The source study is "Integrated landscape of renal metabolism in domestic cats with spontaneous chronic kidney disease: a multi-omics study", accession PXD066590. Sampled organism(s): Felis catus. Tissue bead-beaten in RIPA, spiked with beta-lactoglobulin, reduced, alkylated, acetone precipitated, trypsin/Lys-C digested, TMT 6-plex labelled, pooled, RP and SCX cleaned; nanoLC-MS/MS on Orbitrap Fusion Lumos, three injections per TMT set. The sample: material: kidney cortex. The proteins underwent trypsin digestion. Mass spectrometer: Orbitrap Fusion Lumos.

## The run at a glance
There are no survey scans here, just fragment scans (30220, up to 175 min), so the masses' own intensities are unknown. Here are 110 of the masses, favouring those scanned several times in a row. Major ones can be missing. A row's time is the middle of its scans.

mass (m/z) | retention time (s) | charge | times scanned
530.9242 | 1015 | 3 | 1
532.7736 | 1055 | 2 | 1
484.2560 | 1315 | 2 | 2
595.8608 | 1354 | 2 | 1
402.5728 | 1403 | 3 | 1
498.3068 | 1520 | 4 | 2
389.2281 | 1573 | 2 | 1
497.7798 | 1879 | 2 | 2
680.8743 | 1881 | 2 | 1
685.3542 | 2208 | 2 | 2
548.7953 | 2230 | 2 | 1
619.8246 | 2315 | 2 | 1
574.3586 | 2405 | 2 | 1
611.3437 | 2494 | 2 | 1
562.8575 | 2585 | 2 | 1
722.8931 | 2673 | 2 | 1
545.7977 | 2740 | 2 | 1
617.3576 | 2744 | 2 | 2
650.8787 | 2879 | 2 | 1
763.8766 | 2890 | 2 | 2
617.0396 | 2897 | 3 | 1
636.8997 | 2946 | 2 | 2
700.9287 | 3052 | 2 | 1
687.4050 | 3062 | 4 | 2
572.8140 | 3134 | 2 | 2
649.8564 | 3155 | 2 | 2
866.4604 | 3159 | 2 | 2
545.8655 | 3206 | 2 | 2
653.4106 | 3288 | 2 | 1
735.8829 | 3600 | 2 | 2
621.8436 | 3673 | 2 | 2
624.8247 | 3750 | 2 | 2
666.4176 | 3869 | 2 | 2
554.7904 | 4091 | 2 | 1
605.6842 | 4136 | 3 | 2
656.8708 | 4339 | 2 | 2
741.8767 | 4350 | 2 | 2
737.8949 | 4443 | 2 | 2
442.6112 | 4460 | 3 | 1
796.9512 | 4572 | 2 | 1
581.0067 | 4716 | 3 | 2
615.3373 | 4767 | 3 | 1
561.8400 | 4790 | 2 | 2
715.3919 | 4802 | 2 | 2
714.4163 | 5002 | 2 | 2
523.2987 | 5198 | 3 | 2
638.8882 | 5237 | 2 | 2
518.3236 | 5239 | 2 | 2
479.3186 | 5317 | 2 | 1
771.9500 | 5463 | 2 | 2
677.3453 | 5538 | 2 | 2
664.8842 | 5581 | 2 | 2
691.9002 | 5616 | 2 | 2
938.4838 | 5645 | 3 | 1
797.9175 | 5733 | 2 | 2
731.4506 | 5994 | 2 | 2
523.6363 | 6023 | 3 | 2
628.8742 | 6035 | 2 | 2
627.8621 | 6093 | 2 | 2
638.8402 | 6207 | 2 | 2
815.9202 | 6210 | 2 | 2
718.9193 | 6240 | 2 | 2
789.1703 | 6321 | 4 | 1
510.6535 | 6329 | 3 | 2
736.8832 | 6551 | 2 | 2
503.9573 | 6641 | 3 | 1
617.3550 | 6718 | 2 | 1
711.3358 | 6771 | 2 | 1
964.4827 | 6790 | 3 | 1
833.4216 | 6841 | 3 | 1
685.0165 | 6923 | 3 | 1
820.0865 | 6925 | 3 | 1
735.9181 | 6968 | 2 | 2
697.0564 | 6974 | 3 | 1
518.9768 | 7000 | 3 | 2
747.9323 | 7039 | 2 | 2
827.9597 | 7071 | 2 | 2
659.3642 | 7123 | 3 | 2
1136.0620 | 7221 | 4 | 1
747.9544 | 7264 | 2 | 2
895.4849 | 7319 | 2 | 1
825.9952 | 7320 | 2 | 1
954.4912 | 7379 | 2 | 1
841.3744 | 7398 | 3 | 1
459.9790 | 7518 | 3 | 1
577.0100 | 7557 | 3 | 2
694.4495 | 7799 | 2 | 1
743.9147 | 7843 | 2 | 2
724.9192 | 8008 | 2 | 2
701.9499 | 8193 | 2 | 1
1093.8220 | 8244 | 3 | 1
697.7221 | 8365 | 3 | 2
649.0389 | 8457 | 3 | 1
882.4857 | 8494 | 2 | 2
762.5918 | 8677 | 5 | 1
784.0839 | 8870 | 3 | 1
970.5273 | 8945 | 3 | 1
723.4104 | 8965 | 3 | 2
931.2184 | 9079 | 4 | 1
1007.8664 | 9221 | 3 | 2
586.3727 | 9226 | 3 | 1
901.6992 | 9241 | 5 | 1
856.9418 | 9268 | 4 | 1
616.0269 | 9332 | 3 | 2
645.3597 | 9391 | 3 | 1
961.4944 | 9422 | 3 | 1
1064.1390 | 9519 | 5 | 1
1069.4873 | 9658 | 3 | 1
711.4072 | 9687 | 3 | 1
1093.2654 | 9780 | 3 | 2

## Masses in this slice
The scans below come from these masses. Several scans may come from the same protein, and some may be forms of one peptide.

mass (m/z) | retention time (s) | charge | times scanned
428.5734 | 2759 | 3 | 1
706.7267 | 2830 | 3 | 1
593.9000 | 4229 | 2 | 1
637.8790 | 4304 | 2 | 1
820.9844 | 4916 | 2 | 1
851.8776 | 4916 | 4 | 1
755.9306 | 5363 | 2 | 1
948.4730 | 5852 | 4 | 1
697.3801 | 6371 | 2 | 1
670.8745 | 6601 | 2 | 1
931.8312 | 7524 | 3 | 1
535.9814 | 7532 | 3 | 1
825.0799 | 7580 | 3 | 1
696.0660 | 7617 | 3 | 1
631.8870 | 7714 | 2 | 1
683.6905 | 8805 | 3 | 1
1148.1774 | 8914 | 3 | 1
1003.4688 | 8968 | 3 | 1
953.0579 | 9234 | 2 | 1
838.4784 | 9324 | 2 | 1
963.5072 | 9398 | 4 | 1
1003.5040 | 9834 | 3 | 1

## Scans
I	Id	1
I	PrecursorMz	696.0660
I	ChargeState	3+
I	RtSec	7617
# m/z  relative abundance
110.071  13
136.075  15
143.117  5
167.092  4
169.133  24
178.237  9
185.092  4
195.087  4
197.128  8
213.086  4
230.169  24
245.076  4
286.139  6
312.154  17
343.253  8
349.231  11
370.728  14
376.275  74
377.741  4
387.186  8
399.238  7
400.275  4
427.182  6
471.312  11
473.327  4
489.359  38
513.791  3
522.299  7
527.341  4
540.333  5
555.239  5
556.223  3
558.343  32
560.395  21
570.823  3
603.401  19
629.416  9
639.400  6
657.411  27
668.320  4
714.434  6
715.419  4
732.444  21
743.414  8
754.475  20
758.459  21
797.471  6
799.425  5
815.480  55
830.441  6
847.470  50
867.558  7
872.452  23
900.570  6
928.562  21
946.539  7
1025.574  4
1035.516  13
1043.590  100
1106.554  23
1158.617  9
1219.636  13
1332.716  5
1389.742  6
Matches:
- (tmt)-LGASVTGIDPVDENIK(tmt) [very high, 99%]
Peaks accounted for:
- 169.13: int(PV-CO)
- 185.09: int(DP-CO)
- 197.13: int(PV)
- 213.09: int(DP)
- 230.17: intact tag
- 245.08: int(DE)
- 286.14: int(GID)
- 312.15: int(DPV)
- 343.25: b1
- 376.28: y1
- 387.19: int(TGID)
- 400.28: b2
- 427.18: int(DPVD)
- 471.31: b3
- 489.36: y2
- 522.30: y7 2+
- 540.33: b4-H2O
- 555.24: int(PVDEN)
- 558.34: b4
- 603.40: y3
- 629.42: a5
- 639.40: b5-H2O
- 657.41: b5
- 668.32: int(PVDENI)
- 714.43: y4-H2O
- 715.42: y4-NH3
- 732.44: y4
- 758.46: b6
- 797.47: b7-H2O
- 815.48: b7
- 830.44: y5-NH3
- 847.47: y5
- 900.57: a8
- 928.56: b8
- 946.54: y6
- 1025.57: b9-H2O
- 1043.59: b9
- 1158.62: y8

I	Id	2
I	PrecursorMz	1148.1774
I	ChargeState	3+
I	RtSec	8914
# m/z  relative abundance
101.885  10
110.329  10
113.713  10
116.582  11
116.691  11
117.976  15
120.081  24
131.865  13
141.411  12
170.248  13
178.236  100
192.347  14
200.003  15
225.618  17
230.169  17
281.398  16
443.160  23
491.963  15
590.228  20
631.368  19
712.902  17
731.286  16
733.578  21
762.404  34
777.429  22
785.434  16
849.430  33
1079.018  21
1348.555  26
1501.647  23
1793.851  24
Matches:
- (tmt)-VSQSMSMGSDFDVFAYITNNTSEEHTC(cam)R [low, 60%]
Peaks accounted for:
- 120.08: imm. F
- 230.17: intact tag
- 631.37: b4
- 762.40: b5
- 849.43: b6
- 1348.56: y11
- 1501.65: b12

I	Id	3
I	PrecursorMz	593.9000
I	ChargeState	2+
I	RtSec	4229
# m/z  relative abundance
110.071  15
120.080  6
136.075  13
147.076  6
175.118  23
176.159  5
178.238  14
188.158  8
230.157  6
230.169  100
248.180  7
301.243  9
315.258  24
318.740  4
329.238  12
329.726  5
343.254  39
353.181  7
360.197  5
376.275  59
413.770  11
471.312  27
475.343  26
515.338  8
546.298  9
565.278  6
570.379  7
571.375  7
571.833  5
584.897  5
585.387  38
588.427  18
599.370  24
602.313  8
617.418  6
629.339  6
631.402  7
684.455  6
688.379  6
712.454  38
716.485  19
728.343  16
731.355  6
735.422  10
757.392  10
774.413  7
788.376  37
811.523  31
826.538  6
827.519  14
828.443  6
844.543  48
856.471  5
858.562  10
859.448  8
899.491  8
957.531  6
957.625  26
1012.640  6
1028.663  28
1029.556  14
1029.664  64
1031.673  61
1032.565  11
Matches: not identified

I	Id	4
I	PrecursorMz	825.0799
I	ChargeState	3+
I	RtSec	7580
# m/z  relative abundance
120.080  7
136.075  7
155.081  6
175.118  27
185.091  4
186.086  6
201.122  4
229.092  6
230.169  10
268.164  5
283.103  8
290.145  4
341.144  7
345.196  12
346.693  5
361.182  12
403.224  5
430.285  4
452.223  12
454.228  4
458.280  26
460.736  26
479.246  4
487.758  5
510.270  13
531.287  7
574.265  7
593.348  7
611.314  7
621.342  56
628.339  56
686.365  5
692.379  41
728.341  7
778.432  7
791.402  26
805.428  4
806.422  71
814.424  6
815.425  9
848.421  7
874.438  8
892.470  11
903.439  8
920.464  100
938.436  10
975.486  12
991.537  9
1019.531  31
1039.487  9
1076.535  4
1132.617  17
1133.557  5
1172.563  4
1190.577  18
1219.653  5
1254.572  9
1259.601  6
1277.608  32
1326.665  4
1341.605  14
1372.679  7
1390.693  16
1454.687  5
Matches:
- (tmt)-DLYANNVLSGGTTM(ox)YPGIADR [very high, 99%]
Peaks accounted for:
- 136.08: imm. Y
- 155.08: int(PG)
- 175.12: y1
- 186.09: int(AN)
- 201.12: int(LS)
- 229.09: int(NN)
- 230.17: intact tag
- 268.16: int(PGI)
- 290.15: y2
- 345.20: b1
- 361.18: y3
- 430.29: a2
- 454.23: int(PGIAD)
- 458.28: b2
- 531.29: y5
- 593.35: a3
- 611.31: y6-NH3
- 621.34: b3
- 628.34: y6
- 692.38: b4
- 778.43: a5
- 791.40: y7
- 806.42: b5
- 874.44: y8-CH4SO
- 892.47: a6
- 903.44: b6-NH3
- 920.46: b6
- 938.44: y8
- 975.49: y9-CH4SO
- 991.54: a7
- 1019.53: b7
- 1039.49: y9
- 1076.54: y10-CH4SO
- 1132.62: b8
- 1133.56: y11-CH4SO
- 1190.58: y12-CH4SO
- 1219.65: b9
- 1254.57: y12
- 1277.61: y13-CH4SO
- 1341.61: y13
- 1390.69: y14-CH4SO
- 1454.69: y14

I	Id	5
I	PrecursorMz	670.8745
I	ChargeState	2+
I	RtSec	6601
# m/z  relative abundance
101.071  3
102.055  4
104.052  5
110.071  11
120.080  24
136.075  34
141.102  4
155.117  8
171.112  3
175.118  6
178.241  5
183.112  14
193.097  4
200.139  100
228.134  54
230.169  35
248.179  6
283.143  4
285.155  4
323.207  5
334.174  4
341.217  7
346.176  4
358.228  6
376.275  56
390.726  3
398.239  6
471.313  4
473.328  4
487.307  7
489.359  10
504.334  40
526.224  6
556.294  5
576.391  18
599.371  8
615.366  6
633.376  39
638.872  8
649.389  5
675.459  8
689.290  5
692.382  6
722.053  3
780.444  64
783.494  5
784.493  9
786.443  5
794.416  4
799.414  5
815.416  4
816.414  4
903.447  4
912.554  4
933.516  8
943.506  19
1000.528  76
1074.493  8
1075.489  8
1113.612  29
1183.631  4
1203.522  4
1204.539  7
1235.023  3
Matches:
- NIIGYFEQK(tmt) [very high, 99%]
Peaks accounted for:
- 101.07: imm. Q
- 102.06: imm. E
- 120.08: imm. F
- 136.08: imm. Y
- 171.11: int(IG)
- 200.14: a2
- 228.13: b2
- 230.17: intact tag
- 323.21: b3-H2O
- 334.17: int(IGY)
- 341.22: b3
- 376.28: y1
- 390.73: y4 2+
- 398.24: b4
- 487.31: y2-NH3
- 504.33: y2
- 615.37: y3-H2O
- 633.38: y3
- 780.44: y4
- 943.51: y5
- 1000.53: y6
- 1113.61: y7

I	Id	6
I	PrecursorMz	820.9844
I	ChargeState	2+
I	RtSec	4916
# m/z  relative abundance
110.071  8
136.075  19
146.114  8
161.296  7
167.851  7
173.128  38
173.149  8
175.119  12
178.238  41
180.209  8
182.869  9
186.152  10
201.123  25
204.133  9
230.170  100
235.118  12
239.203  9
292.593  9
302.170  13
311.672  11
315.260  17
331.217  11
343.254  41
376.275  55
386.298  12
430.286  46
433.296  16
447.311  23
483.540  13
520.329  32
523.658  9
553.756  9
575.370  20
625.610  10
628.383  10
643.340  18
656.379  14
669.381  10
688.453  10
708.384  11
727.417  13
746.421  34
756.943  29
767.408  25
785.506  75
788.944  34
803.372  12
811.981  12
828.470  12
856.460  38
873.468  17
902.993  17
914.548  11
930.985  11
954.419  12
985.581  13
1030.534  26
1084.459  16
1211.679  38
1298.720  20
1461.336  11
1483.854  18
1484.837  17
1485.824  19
Matches:
- (tmt)-LSPEAEPLGAAK(tmt) [very high, 99%]
Peaks accounted for:
- 230.17: intact tag
- 315.26: a1
- 343.25: b1
- 376.28: y1
- 430.29: b2
- 447.31: y2
- 575.37: y4
- 628.38: a4
- 656.38: b4
- 688.45: y5
- 727.42: b5
- 785.51: y6
- 811.98: prec-H2O 2+
- 856.46: b6
- 914.55: y7
- 985.58: y8
- 1211.68: y10
- 1298.72: y11

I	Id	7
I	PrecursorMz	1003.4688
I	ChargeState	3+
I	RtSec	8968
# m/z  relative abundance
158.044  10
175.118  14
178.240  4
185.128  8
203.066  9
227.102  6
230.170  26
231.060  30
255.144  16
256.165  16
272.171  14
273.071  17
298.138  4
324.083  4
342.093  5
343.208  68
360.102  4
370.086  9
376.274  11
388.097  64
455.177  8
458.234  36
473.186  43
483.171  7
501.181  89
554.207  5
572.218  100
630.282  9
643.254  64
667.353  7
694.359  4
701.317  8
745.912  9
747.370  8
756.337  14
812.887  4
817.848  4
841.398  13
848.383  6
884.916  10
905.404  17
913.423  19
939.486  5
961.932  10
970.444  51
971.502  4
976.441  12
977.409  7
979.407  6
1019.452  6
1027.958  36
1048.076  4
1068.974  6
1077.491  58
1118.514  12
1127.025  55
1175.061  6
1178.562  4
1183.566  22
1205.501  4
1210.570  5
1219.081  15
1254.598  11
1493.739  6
Matches:
- (ac)-DDDIAALVVDNGSGMC(cam)K(tmt)AGFAGDDAPR [very high, 99%]
Peaks accounted for:
- 158.04: b1
- 175.12: y1
- 185.13: int(IA)
- 203.07: int(DD-CO)
- 230.17: intact tag
- 231.06: int(DD)
- 255.14: y2-NH3
- 256.17: int(IAA)
- 272.17: y2
- 273.07: b2
- 343.21: y3
- 360.10: a3
- 370.09: b3-H2O
- 388.10: b3
- 458.23: y4
- 473.19: a4
- 483.17: b4-H2O
- 501.18: b4
- 554.21: b5-H2O
- 572.22: b5
- 630.28: y6
- 643.25: b6
- 667.35: y11 2+
- 701.32: y7
- 747.37: y12 2+
- 756.34: b7
- 812.89: y13 2+
- 841.40: y14 2+
- 848.38: y8
- 884.92: y15 2+
- 905.40: y9
- 913.42: y16 2+
- 961.93: y17-NH3 2+
- 970.44: y17 2+
- 976.44: y10
- 1019.45: y18-NH3 2+
- 1027.96: y18 2+
- 1068.97: y19-NH3 2+
- 1077.49: y19 2+
- 1118.51: y20-NH3 2+
- 1127.03: y20 2+
- 1175.06: y21-NH3 2+
- 1210.57: y22-NH3 2+
- 1219.08: y22 2+
- 1254.60: y23 2+
- 1493.74: y12

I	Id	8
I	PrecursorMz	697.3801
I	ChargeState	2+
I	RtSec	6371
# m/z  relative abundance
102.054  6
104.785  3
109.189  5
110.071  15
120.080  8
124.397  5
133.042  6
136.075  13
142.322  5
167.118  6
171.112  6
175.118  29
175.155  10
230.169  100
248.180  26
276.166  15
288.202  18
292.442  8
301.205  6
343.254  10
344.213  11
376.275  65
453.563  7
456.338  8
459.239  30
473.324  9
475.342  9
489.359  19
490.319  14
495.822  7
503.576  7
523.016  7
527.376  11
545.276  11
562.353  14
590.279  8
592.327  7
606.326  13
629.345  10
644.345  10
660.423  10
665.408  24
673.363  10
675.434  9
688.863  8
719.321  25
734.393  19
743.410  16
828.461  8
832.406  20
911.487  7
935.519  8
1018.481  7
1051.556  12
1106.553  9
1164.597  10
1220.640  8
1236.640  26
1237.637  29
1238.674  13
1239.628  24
Matches:
- (tmt)-NDMELWK(tmt) [very high, 99%]
Peaks accounted for:
- 102.05: imm. E
- 230.17: intact tag
- 344.21: b1
- 376.28: y1
- 459.24: b2
- 562.35: y2
- 590.28: b3
- 675.43: y3
- 688.86: prec-NH3 2+
- 719.32: b4
- 832.41: b5
- 935.52: y5
- 1018.48: b6

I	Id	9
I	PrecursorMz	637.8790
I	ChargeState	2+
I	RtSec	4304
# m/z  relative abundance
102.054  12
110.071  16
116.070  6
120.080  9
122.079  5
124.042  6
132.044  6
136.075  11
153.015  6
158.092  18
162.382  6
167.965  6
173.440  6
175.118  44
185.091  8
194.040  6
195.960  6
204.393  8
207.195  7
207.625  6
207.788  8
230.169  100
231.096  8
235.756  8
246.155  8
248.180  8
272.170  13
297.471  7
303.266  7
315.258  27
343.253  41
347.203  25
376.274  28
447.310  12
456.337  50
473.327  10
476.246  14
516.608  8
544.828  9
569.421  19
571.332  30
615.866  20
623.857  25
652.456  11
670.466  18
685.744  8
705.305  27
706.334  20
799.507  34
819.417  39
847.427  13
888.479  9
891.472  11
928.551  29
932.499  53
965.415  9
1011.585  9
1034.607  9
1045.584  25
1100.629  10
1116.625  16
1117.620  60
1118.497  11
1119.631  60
Matches:
- (tmt)-LIITEETAR [very high, 99%]
Peaks accounted for:
- 102.05: imm. E
- 158.09: y1-NH3
- 175.12: y1
- 230.17: intact tag
- 231.10: int(TE)
- 246.16: y2
- 315.26: a1
- 343.25: b1
- 347.20: y3
- 456.34: b2
- 476.25: y4
- 569.42: b3
- 652.46: b4-H2O
- 670.47: b4
- 706.33: y6
- 799.51: b5
- 819.42: y7
- 928.55: b6
- 932.50: y8
- 1011.59: b7-H2O
- 1100.63: b8

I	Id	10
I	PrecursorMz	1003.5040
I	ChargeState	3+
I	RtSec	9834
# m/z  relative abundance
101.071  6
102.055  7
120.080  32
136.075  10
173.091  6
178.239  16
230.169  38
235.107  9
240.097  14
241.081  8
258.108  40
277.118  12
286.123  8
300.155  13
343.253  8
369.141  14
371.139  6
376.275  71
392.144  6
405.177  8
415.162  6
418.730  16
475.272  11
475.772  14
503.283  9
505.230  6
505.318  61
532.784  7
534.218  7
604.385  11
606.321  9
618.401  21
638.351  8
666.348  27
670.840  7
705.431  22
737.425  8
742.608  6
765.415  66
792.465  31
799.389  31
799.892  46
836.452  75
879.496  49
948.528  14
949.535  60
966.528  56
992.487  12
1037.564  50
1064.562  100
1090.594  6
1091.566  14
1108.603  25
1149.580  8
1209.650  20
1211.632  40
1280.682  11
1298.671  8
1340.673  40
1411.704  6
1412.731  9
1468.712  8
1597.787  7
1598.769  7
Matches:
- (tmt)-LC(cam)YVALDFEQEMATAASSSSLEK(tmt) [very high, 99%]
Peaks accounted for:
- 101.07: imm. Q
- 102.06: imm. E
- 120.08: imm. F
- 136.08: imm. Y
- 173.09: int(AT)
- 230.17: intact tag
- 240.10: int(EQ-H2O)
- 258.11: int(EQ)
- 277.12: int(FE)
- 300.16: int(ALD)
- 343.25: b1
- 376.28: y1
- 392.14: int(DFE)
- 405.18: int(FEQ)
- 503.28: b2
- 505.23: int(LDFE)
- 505.32: y2
- 534.22: int(FEQE)
- 618.40: y3
- 638.35: a3
- 666.35: b3
- 705.43: y4
- 737.43: a4
- 765.42: b4
- 792.47: y5
- 836.45: b5
- 879.50: y6
- 949.54: b6
- 966.53: y7
- 1037.56: y8
- 1064.56: b7
- 1090.59: y9-H2O
- 1091.57: y9-NH3
- 1108.60: y9
- 1209.65: y10
- 1211.63: b8
- 1280.68: y11
- 1340.67: b9
- 1597.79: b11

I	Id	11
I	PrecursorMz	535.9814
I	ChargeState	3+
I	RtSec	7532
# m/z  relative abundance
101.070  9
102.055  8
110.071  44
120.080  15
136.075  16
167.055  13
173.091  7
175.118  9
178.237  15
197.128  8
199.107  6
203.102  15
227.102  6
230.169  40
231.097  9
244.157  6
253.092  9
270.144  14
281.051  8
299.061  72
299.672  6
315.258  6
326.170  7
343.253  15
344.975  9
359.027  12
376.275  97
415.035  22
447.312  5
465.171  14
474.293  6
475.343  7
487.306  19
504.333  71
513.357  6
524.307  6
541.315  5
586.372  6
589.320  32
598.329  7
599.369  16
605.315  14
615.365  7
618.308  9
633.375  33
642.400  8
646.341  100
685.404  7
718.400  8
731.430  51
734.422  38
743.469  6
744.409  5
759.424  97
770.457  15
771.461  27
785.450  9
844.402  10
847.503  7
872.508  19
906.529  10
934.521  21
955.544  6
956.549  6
Matches:
- (tmt)-LMDGILTEQK(tmt) [very high, 99%]
Peaks accounted for:
- 101.07: imm. Q
- 102.06: imm. E
- 203.10: int(TE-CO)
- 230.17: intact tag
- 231.10: int(TE)
- 244.16: y2-NH3 2+
- 315.26: a1
- 343.25: b1
- 376.28: y1
- 474.29: b2
- 487.31: y2-NH3
- 504.33: y2
- 589.32: b3
- 615.37: y3-H2O
- 633.38: y3
- 646.34: b4
- 731.43: a5
- 734.42: y4
- 759.42: b5
- 847.50: y5
- 872.51: b6
- 955.54: b7-H2O
- 956.55: b7-H2O iso1

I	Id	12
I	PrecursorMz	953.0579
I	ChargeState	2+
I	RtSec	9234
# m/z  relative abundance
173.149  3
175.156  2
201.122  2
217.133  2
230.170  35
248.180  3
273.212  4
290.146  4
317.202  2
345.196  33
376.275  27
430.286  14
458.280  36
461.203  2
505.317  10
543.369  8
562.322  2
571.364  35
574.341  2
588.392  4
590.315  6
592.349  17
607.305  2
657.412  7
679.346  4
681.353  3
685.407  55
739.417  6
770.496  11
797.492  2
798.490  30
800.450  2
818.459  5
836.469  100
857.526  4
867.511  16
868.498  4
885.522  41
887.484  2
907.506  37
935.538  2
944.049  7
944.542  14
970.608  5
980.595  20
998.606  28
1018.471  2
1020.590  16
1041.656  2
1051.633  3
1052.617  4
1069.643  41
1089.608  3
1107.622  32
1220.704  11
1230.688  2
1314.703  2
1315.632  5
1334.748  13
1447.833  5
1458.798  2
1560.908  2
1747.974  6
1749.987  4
Matches:
- (tmt)-DLLNLSLAPFSEK(tmt) [very high, 99%]
Peaks accounted for:
- 201.12: int(LS)
- 230.17: intact tag
- 317.20: a1
- 345.20: b1
- 376.28: y1
- 430.29: a2
- 458.28: b2
- 461.20: int(PFSE)
- 505.32: y2
- 543.37: a3
- 571.36: b3
- 574.34: y3-H2O
- 592.35: y3
- 657.41: a4
- 685.41: b4
- 739.42: y4
- 770.50: a5
- 798.49: b5
- 818.46: y5-H2O
- 836.47: y5
- 857.53: a6
- 867.51: b6-H2O
- 868.50: b6-NH3
- 885.52: b6
- 907.51: y6
- 944.05: prec-H2O 2+
- 944.54: prec-NH3 2+
- 970.61: a7
- 980.60: b7-H2O
- 998.61: b7
- 1020.59: y7
- 1051.63: b8-H2O
- 1052.62: b8-NH3
- 1069.64: b8
- 1089.61: y8-H2O
- 1107.62: y8
- 1220.70: y9
- 1334.75: y10
- 1447.83: y11
- 1560.91: y12

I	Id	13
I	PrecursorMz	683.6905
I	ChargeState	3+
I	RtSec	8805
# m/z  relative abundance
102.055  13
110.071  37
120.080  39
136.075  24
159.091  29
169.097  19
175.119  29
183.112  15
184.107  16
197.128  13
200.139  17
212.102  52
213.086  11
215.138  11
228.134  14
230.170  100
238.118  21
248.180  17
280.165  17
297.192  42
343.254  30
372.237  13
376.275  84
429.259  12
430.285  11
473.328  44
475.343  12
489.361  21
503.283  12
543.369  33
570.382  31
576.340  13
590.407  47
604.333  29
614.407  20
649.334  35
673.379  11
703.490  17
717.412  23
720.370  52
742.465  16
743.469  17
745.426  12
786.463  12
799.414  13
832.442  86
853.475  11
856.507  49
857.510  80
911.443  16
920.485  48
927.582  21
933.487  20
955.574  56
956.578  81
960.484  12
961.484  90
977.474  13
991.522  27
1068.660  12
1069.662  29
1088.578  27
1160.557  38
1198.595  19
Matches:
- (tmt)-LC(cam)TLDEPASLATMIER [very high, 99%]
Peaks accounted for:
- 102.06: imm. E
- 175.12: y1
- 230.17: intact tag
- 343.25: b1
- 503.28: b2
- 576.34: a3
- 604.33: b3
- 649.33: y5
- 717.41: b4
- 720.37: y6
- 832.44: b5
- 920.49: y8
- 933.49: a6
- 961.48: b6
- 991.52: y9
- 1088.58: y10
- 1198.60: b9-H2O

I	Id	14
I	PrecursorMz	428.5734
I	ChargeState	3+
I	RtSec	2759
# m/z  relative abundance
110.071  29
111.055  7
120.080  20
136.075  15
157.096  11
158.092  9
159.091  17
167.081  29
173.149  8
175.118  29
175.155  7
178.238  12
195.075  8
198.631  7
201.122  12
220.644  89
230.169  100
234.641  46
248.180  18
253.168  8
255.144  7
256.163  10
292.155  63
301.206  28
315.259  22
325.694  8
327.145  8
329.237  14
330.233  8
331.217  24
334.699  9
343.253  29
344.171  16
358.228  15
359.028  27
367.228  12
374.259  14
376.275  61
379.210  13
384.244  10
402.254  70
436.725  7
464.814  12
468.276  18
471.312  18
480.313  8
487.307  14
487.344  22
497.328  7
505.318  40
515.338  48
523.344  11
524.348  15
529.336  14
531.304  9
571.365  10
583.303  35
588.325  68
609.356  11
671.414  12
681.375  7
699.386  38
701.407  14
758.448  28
Matches:
- (tmt)-THDIGGLWR [very high, 99%]
Peaks accounted for:
- 110.07: imm. H
- 158.09: y1-NH3
- 159.09: imm. W
- 175.12: y1
- 230.17: intact tag
- 234.64: b2 2+
- 292.16: b3 2+
- 331.22: b1
- 344.17: y2-NH3
- 468.28: b2
- 531.30: y4
- 583.30: b3
- 588.33: y5
- 701.41: y6

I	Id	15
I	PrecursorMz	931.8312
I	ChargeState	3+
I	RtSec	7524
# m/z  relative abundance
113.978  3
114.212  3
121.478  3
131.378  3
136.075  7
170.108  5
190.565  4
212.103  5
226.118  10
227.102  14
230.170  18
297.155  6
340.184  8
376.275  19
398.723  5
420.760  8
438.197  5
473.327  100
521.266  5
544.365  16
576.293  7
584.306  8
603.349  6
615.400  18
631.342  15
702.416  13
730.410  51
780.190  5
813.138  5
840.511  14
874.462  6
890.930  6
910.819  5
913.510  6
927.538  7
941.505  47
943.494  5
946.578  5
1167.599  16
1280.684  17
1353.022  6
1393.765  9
Matches:
- (tmt)-LQC(cam)VPNPELLQTEDSPQAAPK(tmt) [very high, 99%]
Peaks accounted for:
- 212.10: int(PN)
- 226.12: int(PQ)
- 227.10: int(PE)
- 230.17: intact tag
- 297.16: int(PQA)
- 340.18: int(PEL)
- 376.28: y1
- 420.76: y6 2+
- 438.20: int(PNPE)
- 473.33: y2
- 544.37: y3
- 603.35: a3
- 615.40: y4
- 631.34: b3
- 702.42: a4
- 730.41: b4
- 840.51: y6
- 913.51: a6
- 927.54: y7
- 941.51: b6
- 1167.60: b8
- 1280.68: b9
- 1393.77: b10

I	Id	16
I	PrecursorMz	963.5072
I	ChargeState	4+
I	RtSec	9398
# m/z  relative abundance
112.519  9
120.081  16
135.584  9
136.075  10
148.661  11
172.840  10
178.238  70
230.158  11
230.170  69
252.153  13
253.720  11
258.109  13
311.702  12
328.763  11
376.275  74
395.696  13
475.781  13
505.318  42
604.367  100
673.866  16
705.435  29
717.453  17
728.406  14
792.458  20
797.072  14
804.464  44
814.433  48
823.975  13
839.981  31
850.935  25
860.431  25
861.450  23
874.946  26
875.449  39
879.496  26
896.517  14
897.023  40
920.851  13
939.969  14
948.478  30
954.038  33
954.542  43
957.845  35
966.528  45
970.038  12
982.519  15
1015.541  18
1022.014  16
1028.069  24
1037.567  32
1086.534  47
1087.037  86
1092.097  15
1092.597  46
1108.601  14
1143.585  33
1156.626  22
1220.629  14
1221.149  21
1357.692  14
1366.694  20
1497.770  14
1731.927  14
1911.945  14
Against scan 10, this peptide measures about 842.51 Da heavier. Shared peaks include that scan's y1, y2, y4, y5, y6, y7, y8 and y9.
Matches:
- DIK(tmt)EK(tmt)LC(cam)YVALDFEQEMATAASSSSLEK(tmt) [very high, 99%]
Peaks accounted for:
- 120.08: imm. F
- 136.08: imm. Y
- 230.17: intact tag
- 376.28: y1
- 505.32: y2
- 705.44: y4
- 792.46: y5
- 804.46: b9 2+
- 839.98: b10 2+
- 879.50: y6
- 896.52: b11 2+
- 954.04: b12 2+
- 954.54: b12 2+ iso1
- 966.53: y7
- 1037.57: y8
- 1087.04: y18 2+
- 1092.10: b14 2+
- 1108.60: y9

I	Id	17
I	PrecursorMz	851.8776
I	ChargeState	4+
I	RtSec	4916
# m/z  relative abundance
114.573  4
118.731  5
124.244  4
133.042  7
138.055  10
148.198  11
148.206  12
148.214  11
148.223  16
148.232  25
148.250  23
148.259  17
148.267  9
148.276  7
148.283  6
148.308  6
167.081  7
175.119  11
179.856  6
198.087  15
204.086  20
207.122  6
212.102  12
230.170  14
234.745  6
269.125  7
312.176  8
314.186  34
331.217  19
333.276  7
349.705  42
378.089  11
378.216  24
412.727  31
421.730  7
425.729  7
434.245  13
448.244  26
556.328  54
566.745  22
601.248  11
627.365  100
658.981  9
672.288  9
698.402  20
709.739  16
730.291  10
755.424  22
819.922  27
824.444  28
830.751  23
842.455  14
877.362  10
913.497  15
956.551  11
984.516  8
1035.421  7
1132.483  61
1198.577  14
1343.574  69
Matches:
- (tmt)-TPGAAAGSAAGTADDGAC(cam)GC(cam)LPNPGTFEEC(cam)HR [very high, 99%]
Peaks accounted for:
- 133.04: imm. C(cam)
- 175.12: y1
- 212.10: int(PN)
- 230.17: intact tag
- 269.13: int(NPG)
- 312.18: y2
- 331.22: b1
- 378.09: int(C(cam)GC(cam))
- 556.33: b4
- 566.75: y9 2+
- 601.25: y4
- 627.37: b5
- 672.29: y11 2+
- 698.40: b6
- 730.29: y5
- 755.42: b7
- 824.44: b8-H2O
- 842.46: b8
- 877.36: y6
- 913.50: b9
- 1035.42: y8
- 1132.48: y9
- 1343.57: y11

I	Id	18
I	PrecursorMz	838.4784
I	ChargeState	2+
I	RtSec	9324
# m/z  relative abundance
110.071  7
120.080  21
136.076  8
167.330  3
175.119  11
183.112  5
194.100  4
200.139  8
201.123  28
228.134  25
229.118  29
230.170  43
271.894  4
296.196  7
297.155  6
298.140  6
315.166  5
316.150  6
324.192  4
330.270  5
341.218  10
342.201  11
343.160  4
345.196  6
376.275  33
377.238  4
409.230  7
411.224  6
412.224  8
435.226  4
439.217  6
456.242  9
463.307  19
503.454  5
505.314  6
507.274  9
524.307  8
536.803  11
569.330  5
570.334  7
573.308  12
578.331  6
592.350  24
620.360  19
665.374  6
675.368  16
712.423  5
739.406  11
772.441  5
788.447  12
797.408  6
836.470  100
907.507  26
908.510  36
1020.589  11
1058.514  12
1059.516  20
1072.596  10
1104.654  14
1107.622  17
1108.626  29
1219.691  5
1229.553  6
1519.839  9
Compared with scan 12, the neutral mass is about 229.16 Da lighter. Recurring here: that scan's y1, y2, y3, y5, y6, y7 and y8. Shifted by that mass: that scan's b2 to 229.12, b3 to 342.20, b4 to 456.24, b5 to 569.33.
Matches:
- DLLNLSLAPFSEK(tmt) [very high, 99%]
Peaks accounted for:
- 120.08: imm. F
- 200.14: int(LN-CO)
- 201.12: a2
- 228.13: int(LN)
- 229.12: b2
- 230.17: intact tag
- 297.16: int(NLS-H2O)
- 315.17: int(NLS)
- 324.19: b3-H2O
- 341.22: int(LLN)
- 342.20: b3
- 376.28: y1
- 439.22: b4-NH3
- 456.24: b4
- 505.31: y2
- 569.33: b5
- 592.35: y3
- 772.44: y12-NH3 2+
- 836.47: y5
- 907.51: y6
- 1020.59: y7
- 1107.62: y8

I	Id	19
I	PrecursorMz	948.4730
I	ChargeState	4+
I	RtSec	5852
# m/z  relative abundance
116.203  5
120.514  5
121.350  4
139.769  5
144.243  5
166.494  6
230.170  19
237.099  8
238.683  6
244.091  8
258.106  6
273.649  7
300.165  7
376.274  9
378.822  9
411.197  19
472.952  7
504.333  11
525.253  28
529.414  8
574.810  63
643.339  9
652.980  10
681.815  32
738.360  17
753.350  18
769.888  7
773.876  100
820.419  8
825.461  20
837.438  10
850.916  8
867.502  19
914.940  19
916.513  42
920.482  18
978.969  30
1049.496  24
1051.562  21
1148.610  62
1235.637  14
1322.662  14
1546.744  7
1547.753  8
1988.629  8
Matches:
- (tmt)-EFHHGPDPTDIAPGQQVQDVASSPPESSFQK(tmt) [very high, 99%]
Peaks accounted for:
- 230.17: intact tag
- 244.09: int(QD)
- 376.27: y1
- 411.20: int(PGQQ)
- 504.33: y2
- 525.25: b7 2+
- 574.81: y8 2+
- 643.34: b3
- 652.98: b16 3+
- 681.82: b10 2+
- 738.36: b11 2+
- 773.88: b12 2+
- 825.46: y5
- 850.92: b14 2+
- 914.94: b15 2+
- 978.97: b16 2+
- 1049.50: b7
- 1051.56: y7
- 1148.61: y8
- 1235.64: y9
- 1322.66: y10
- 1546.74: b12
- 1547.75: b12 iso1

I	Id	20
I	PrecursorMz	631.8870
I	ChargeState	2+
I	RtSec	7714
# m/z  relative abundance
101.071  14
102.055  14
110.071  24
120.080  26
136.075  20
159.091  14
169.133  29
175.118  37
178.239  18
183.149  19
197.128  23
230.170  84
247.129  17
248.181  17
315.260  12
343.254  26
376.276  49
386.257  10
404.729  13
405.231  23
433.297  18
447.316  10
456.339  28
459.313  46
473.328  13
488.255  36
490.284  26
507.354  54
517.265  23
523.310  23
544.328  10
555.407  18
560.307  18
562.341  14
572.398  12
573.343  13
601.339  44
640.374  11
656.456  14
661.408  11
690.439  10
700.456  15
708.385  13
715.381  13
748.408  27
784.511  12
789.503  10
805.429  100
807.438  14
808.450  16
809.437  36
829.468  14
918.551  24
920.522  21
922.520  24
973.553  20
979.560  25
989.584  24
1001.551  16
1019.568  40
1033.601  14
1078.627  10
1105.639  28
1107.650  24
Matches:
- (tmt)-LIFSVEAVR [very high, 99%]
Peaks accounted for:
- 102.06: imm. E
- 120.08: imm. F
- 175.12: y1
- 230.17: intact tag
- 315.26: a1
- 343.25: b1
- 456.34: b2
- 573.34: y5
- 690.44: b4
- 789.50: b5
- 807.44: y7
- 918.55: b6
- 920.52: y8
- 989.58: b7

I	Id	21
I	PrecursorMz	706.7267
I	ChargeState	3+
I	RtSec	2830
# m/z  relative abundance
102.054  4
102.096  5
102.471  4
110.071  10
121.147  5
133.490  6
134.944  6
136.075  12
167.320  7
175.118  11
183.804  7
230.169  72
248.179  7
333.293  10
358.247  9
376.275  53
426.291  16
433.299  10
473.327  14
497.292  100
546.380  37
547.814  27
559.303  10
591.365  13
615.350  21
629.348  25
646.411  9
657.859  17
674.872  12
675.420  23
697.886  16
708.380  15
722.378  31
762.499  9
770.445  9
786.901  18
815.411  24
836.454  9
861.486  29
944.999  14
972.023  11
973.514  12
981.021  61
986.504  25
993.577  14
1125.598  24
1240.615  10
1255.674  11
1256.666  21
Matches:
- (tmt)-K(tmt)QYDTYGEEGLK(tmt) [very high, 99%]
Peaks accounted for:
- 102.05: imm. E
- 136.08: imm. Y
- 230.17: intact tag
- 358.25: b2 2+
- 376.28: y1
- 497.29: b4 2+
- 546.38: y3
- 547.81: b5 2+
- 629.35: b6 2+
- 657.86: b7 2+
- 675.42: y4
- 722.38: b8 2+
- 786.90: b9 2+
- 815.41: b10 2+
- 861.49: y6
- 993.58: b4
- 1125.60: y8
- 1240.62: y9

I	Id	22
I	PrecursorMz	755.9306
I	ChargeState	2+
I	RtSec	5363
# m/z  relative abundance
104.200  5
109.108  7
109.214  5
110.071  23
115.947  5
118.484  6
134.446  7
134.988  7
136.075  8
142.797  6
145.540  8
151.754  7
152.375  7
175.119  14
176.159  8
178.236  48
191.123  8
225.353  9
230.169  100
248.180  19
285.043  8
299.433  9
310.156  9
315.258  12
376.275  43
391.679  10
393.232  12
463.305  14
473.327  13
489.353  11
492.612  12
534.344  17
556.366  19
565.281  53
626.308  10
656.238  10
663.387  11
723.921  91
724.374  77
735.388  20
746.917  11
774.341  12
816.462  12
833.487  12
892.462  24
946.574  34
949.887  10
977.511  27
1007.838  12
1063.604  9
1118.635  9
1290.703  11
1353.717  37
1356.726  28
Matches:
- (tmt)-YGDLGLEASK(tmt) [very high, 99%]
Peaks accounted for:
- 136.08: imm. Y
- 230.17: intact tag
- 376.28: y1
- 393.23: b1
- 463.31: y2
- 534.34: y3
- 565.28: b3
- 663.39: y4
- 735.39: b5
- 746.92: prec-H2O 2+
- 816.46: y6-NH3
- 833.49: y6
- 946.57: y7
- 977.51: b7

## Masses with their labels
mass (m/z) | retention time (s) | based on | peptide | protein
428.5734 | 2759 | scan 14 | (tmt)-THDIGGLWR | FMO5
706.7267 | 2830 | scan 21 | (tmt)-K(tmt)QYDTYGEEGLK(tmt) | DNAJB11
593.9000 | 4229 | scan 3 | unknown | -
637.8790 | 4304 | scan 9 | (tmt)-LIITEETAR | FARSB
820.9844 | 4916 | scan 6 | (tmt)-LSPEAEPLGAAK(tmt) | TEX264
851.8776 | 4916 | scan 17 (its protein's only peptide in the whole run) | (tmt)-TPGAAAGSAAGTADDGAC(cam)GC(cam)LPNPGTFEEC(cam)HR | TOMM40 (rests on one peptide)
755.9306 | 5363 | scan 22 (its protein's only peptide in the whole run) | (tmt)-YGDLGLEASK(tmt) | LIMD1 (rests on one peptide)
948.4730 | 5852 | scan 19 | (tmt)-EFHHGPDPTDIAPGQQVQDVASSPPESSFQK(tmt) | ERP44
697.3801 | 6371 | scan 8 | (tmt)-NDMELWK(tmt) | CYP27A1
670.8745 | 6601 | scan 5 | NIIGYFEQK(tmt) | ERP44
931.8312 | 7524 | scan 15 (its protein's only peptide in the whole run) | (tmt)-LQC(cam)VPNPELLQTEDSPQAAPK(tmt) | VAC14 (rests on one peptide)
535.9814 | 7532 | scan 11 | (tmt)-LMDGILTEQK(tmt) | HSD17B11
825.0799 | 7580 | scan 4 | (tmt)-DLYANNVLSGGTTM(ox)YPGIADR | a variant or close relative of ACTB
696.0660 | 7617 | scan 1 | (tmt)-LGASVTGIDPVDENIK(tmt) | COQ3
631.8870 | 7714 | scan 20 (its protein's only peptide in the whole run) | (tmt)-LIFSVEAVR | AACS (rests on one peptide)
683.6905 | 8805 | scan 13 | (tmt)-LC(cam)TLDEPASLATMIER | NIF3L1
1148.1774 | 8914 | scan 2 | (tmt)-VSQSMSMGSDFDVFAYITNNTSEEHTC(cam)R (uncertain) | TGM2, if the peptide is right
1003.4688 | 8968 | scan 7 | (ac)-DDDIAALVVDNGSGMC(cam)K(tmt)AGFAGDDAPR | ACTB
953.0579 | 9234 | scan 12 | (tmt)-DLLNLSLAPFSEK(tmt) | TGM2
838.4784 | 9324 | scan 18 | DLLNLSLAPFSEK(tmt) | TGM2
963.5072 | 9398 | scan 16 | DIK(tmt)EK(tmt)LC(cam)YVALDFEQEMATAASSSSLEK(tmt) | ACTB
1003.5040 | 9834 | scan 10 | (tmt)-LC(cam)YVALDFEQEMATAASSSSLEK(tmt) | ACTB

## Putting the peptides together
- Scans 4, 7, 10 and 16: 4 peptides of Actin, cytoplasmic 1 (ACTB, A0ABI7WIJ4) or of its close relatives.
- Scans 5 and 19: 2 peptides of Endoplasmic reticulum protein 44 (ERP44, A0ABI7X669). These scans cover residues 241-249 and 438-468 of its 569 residues.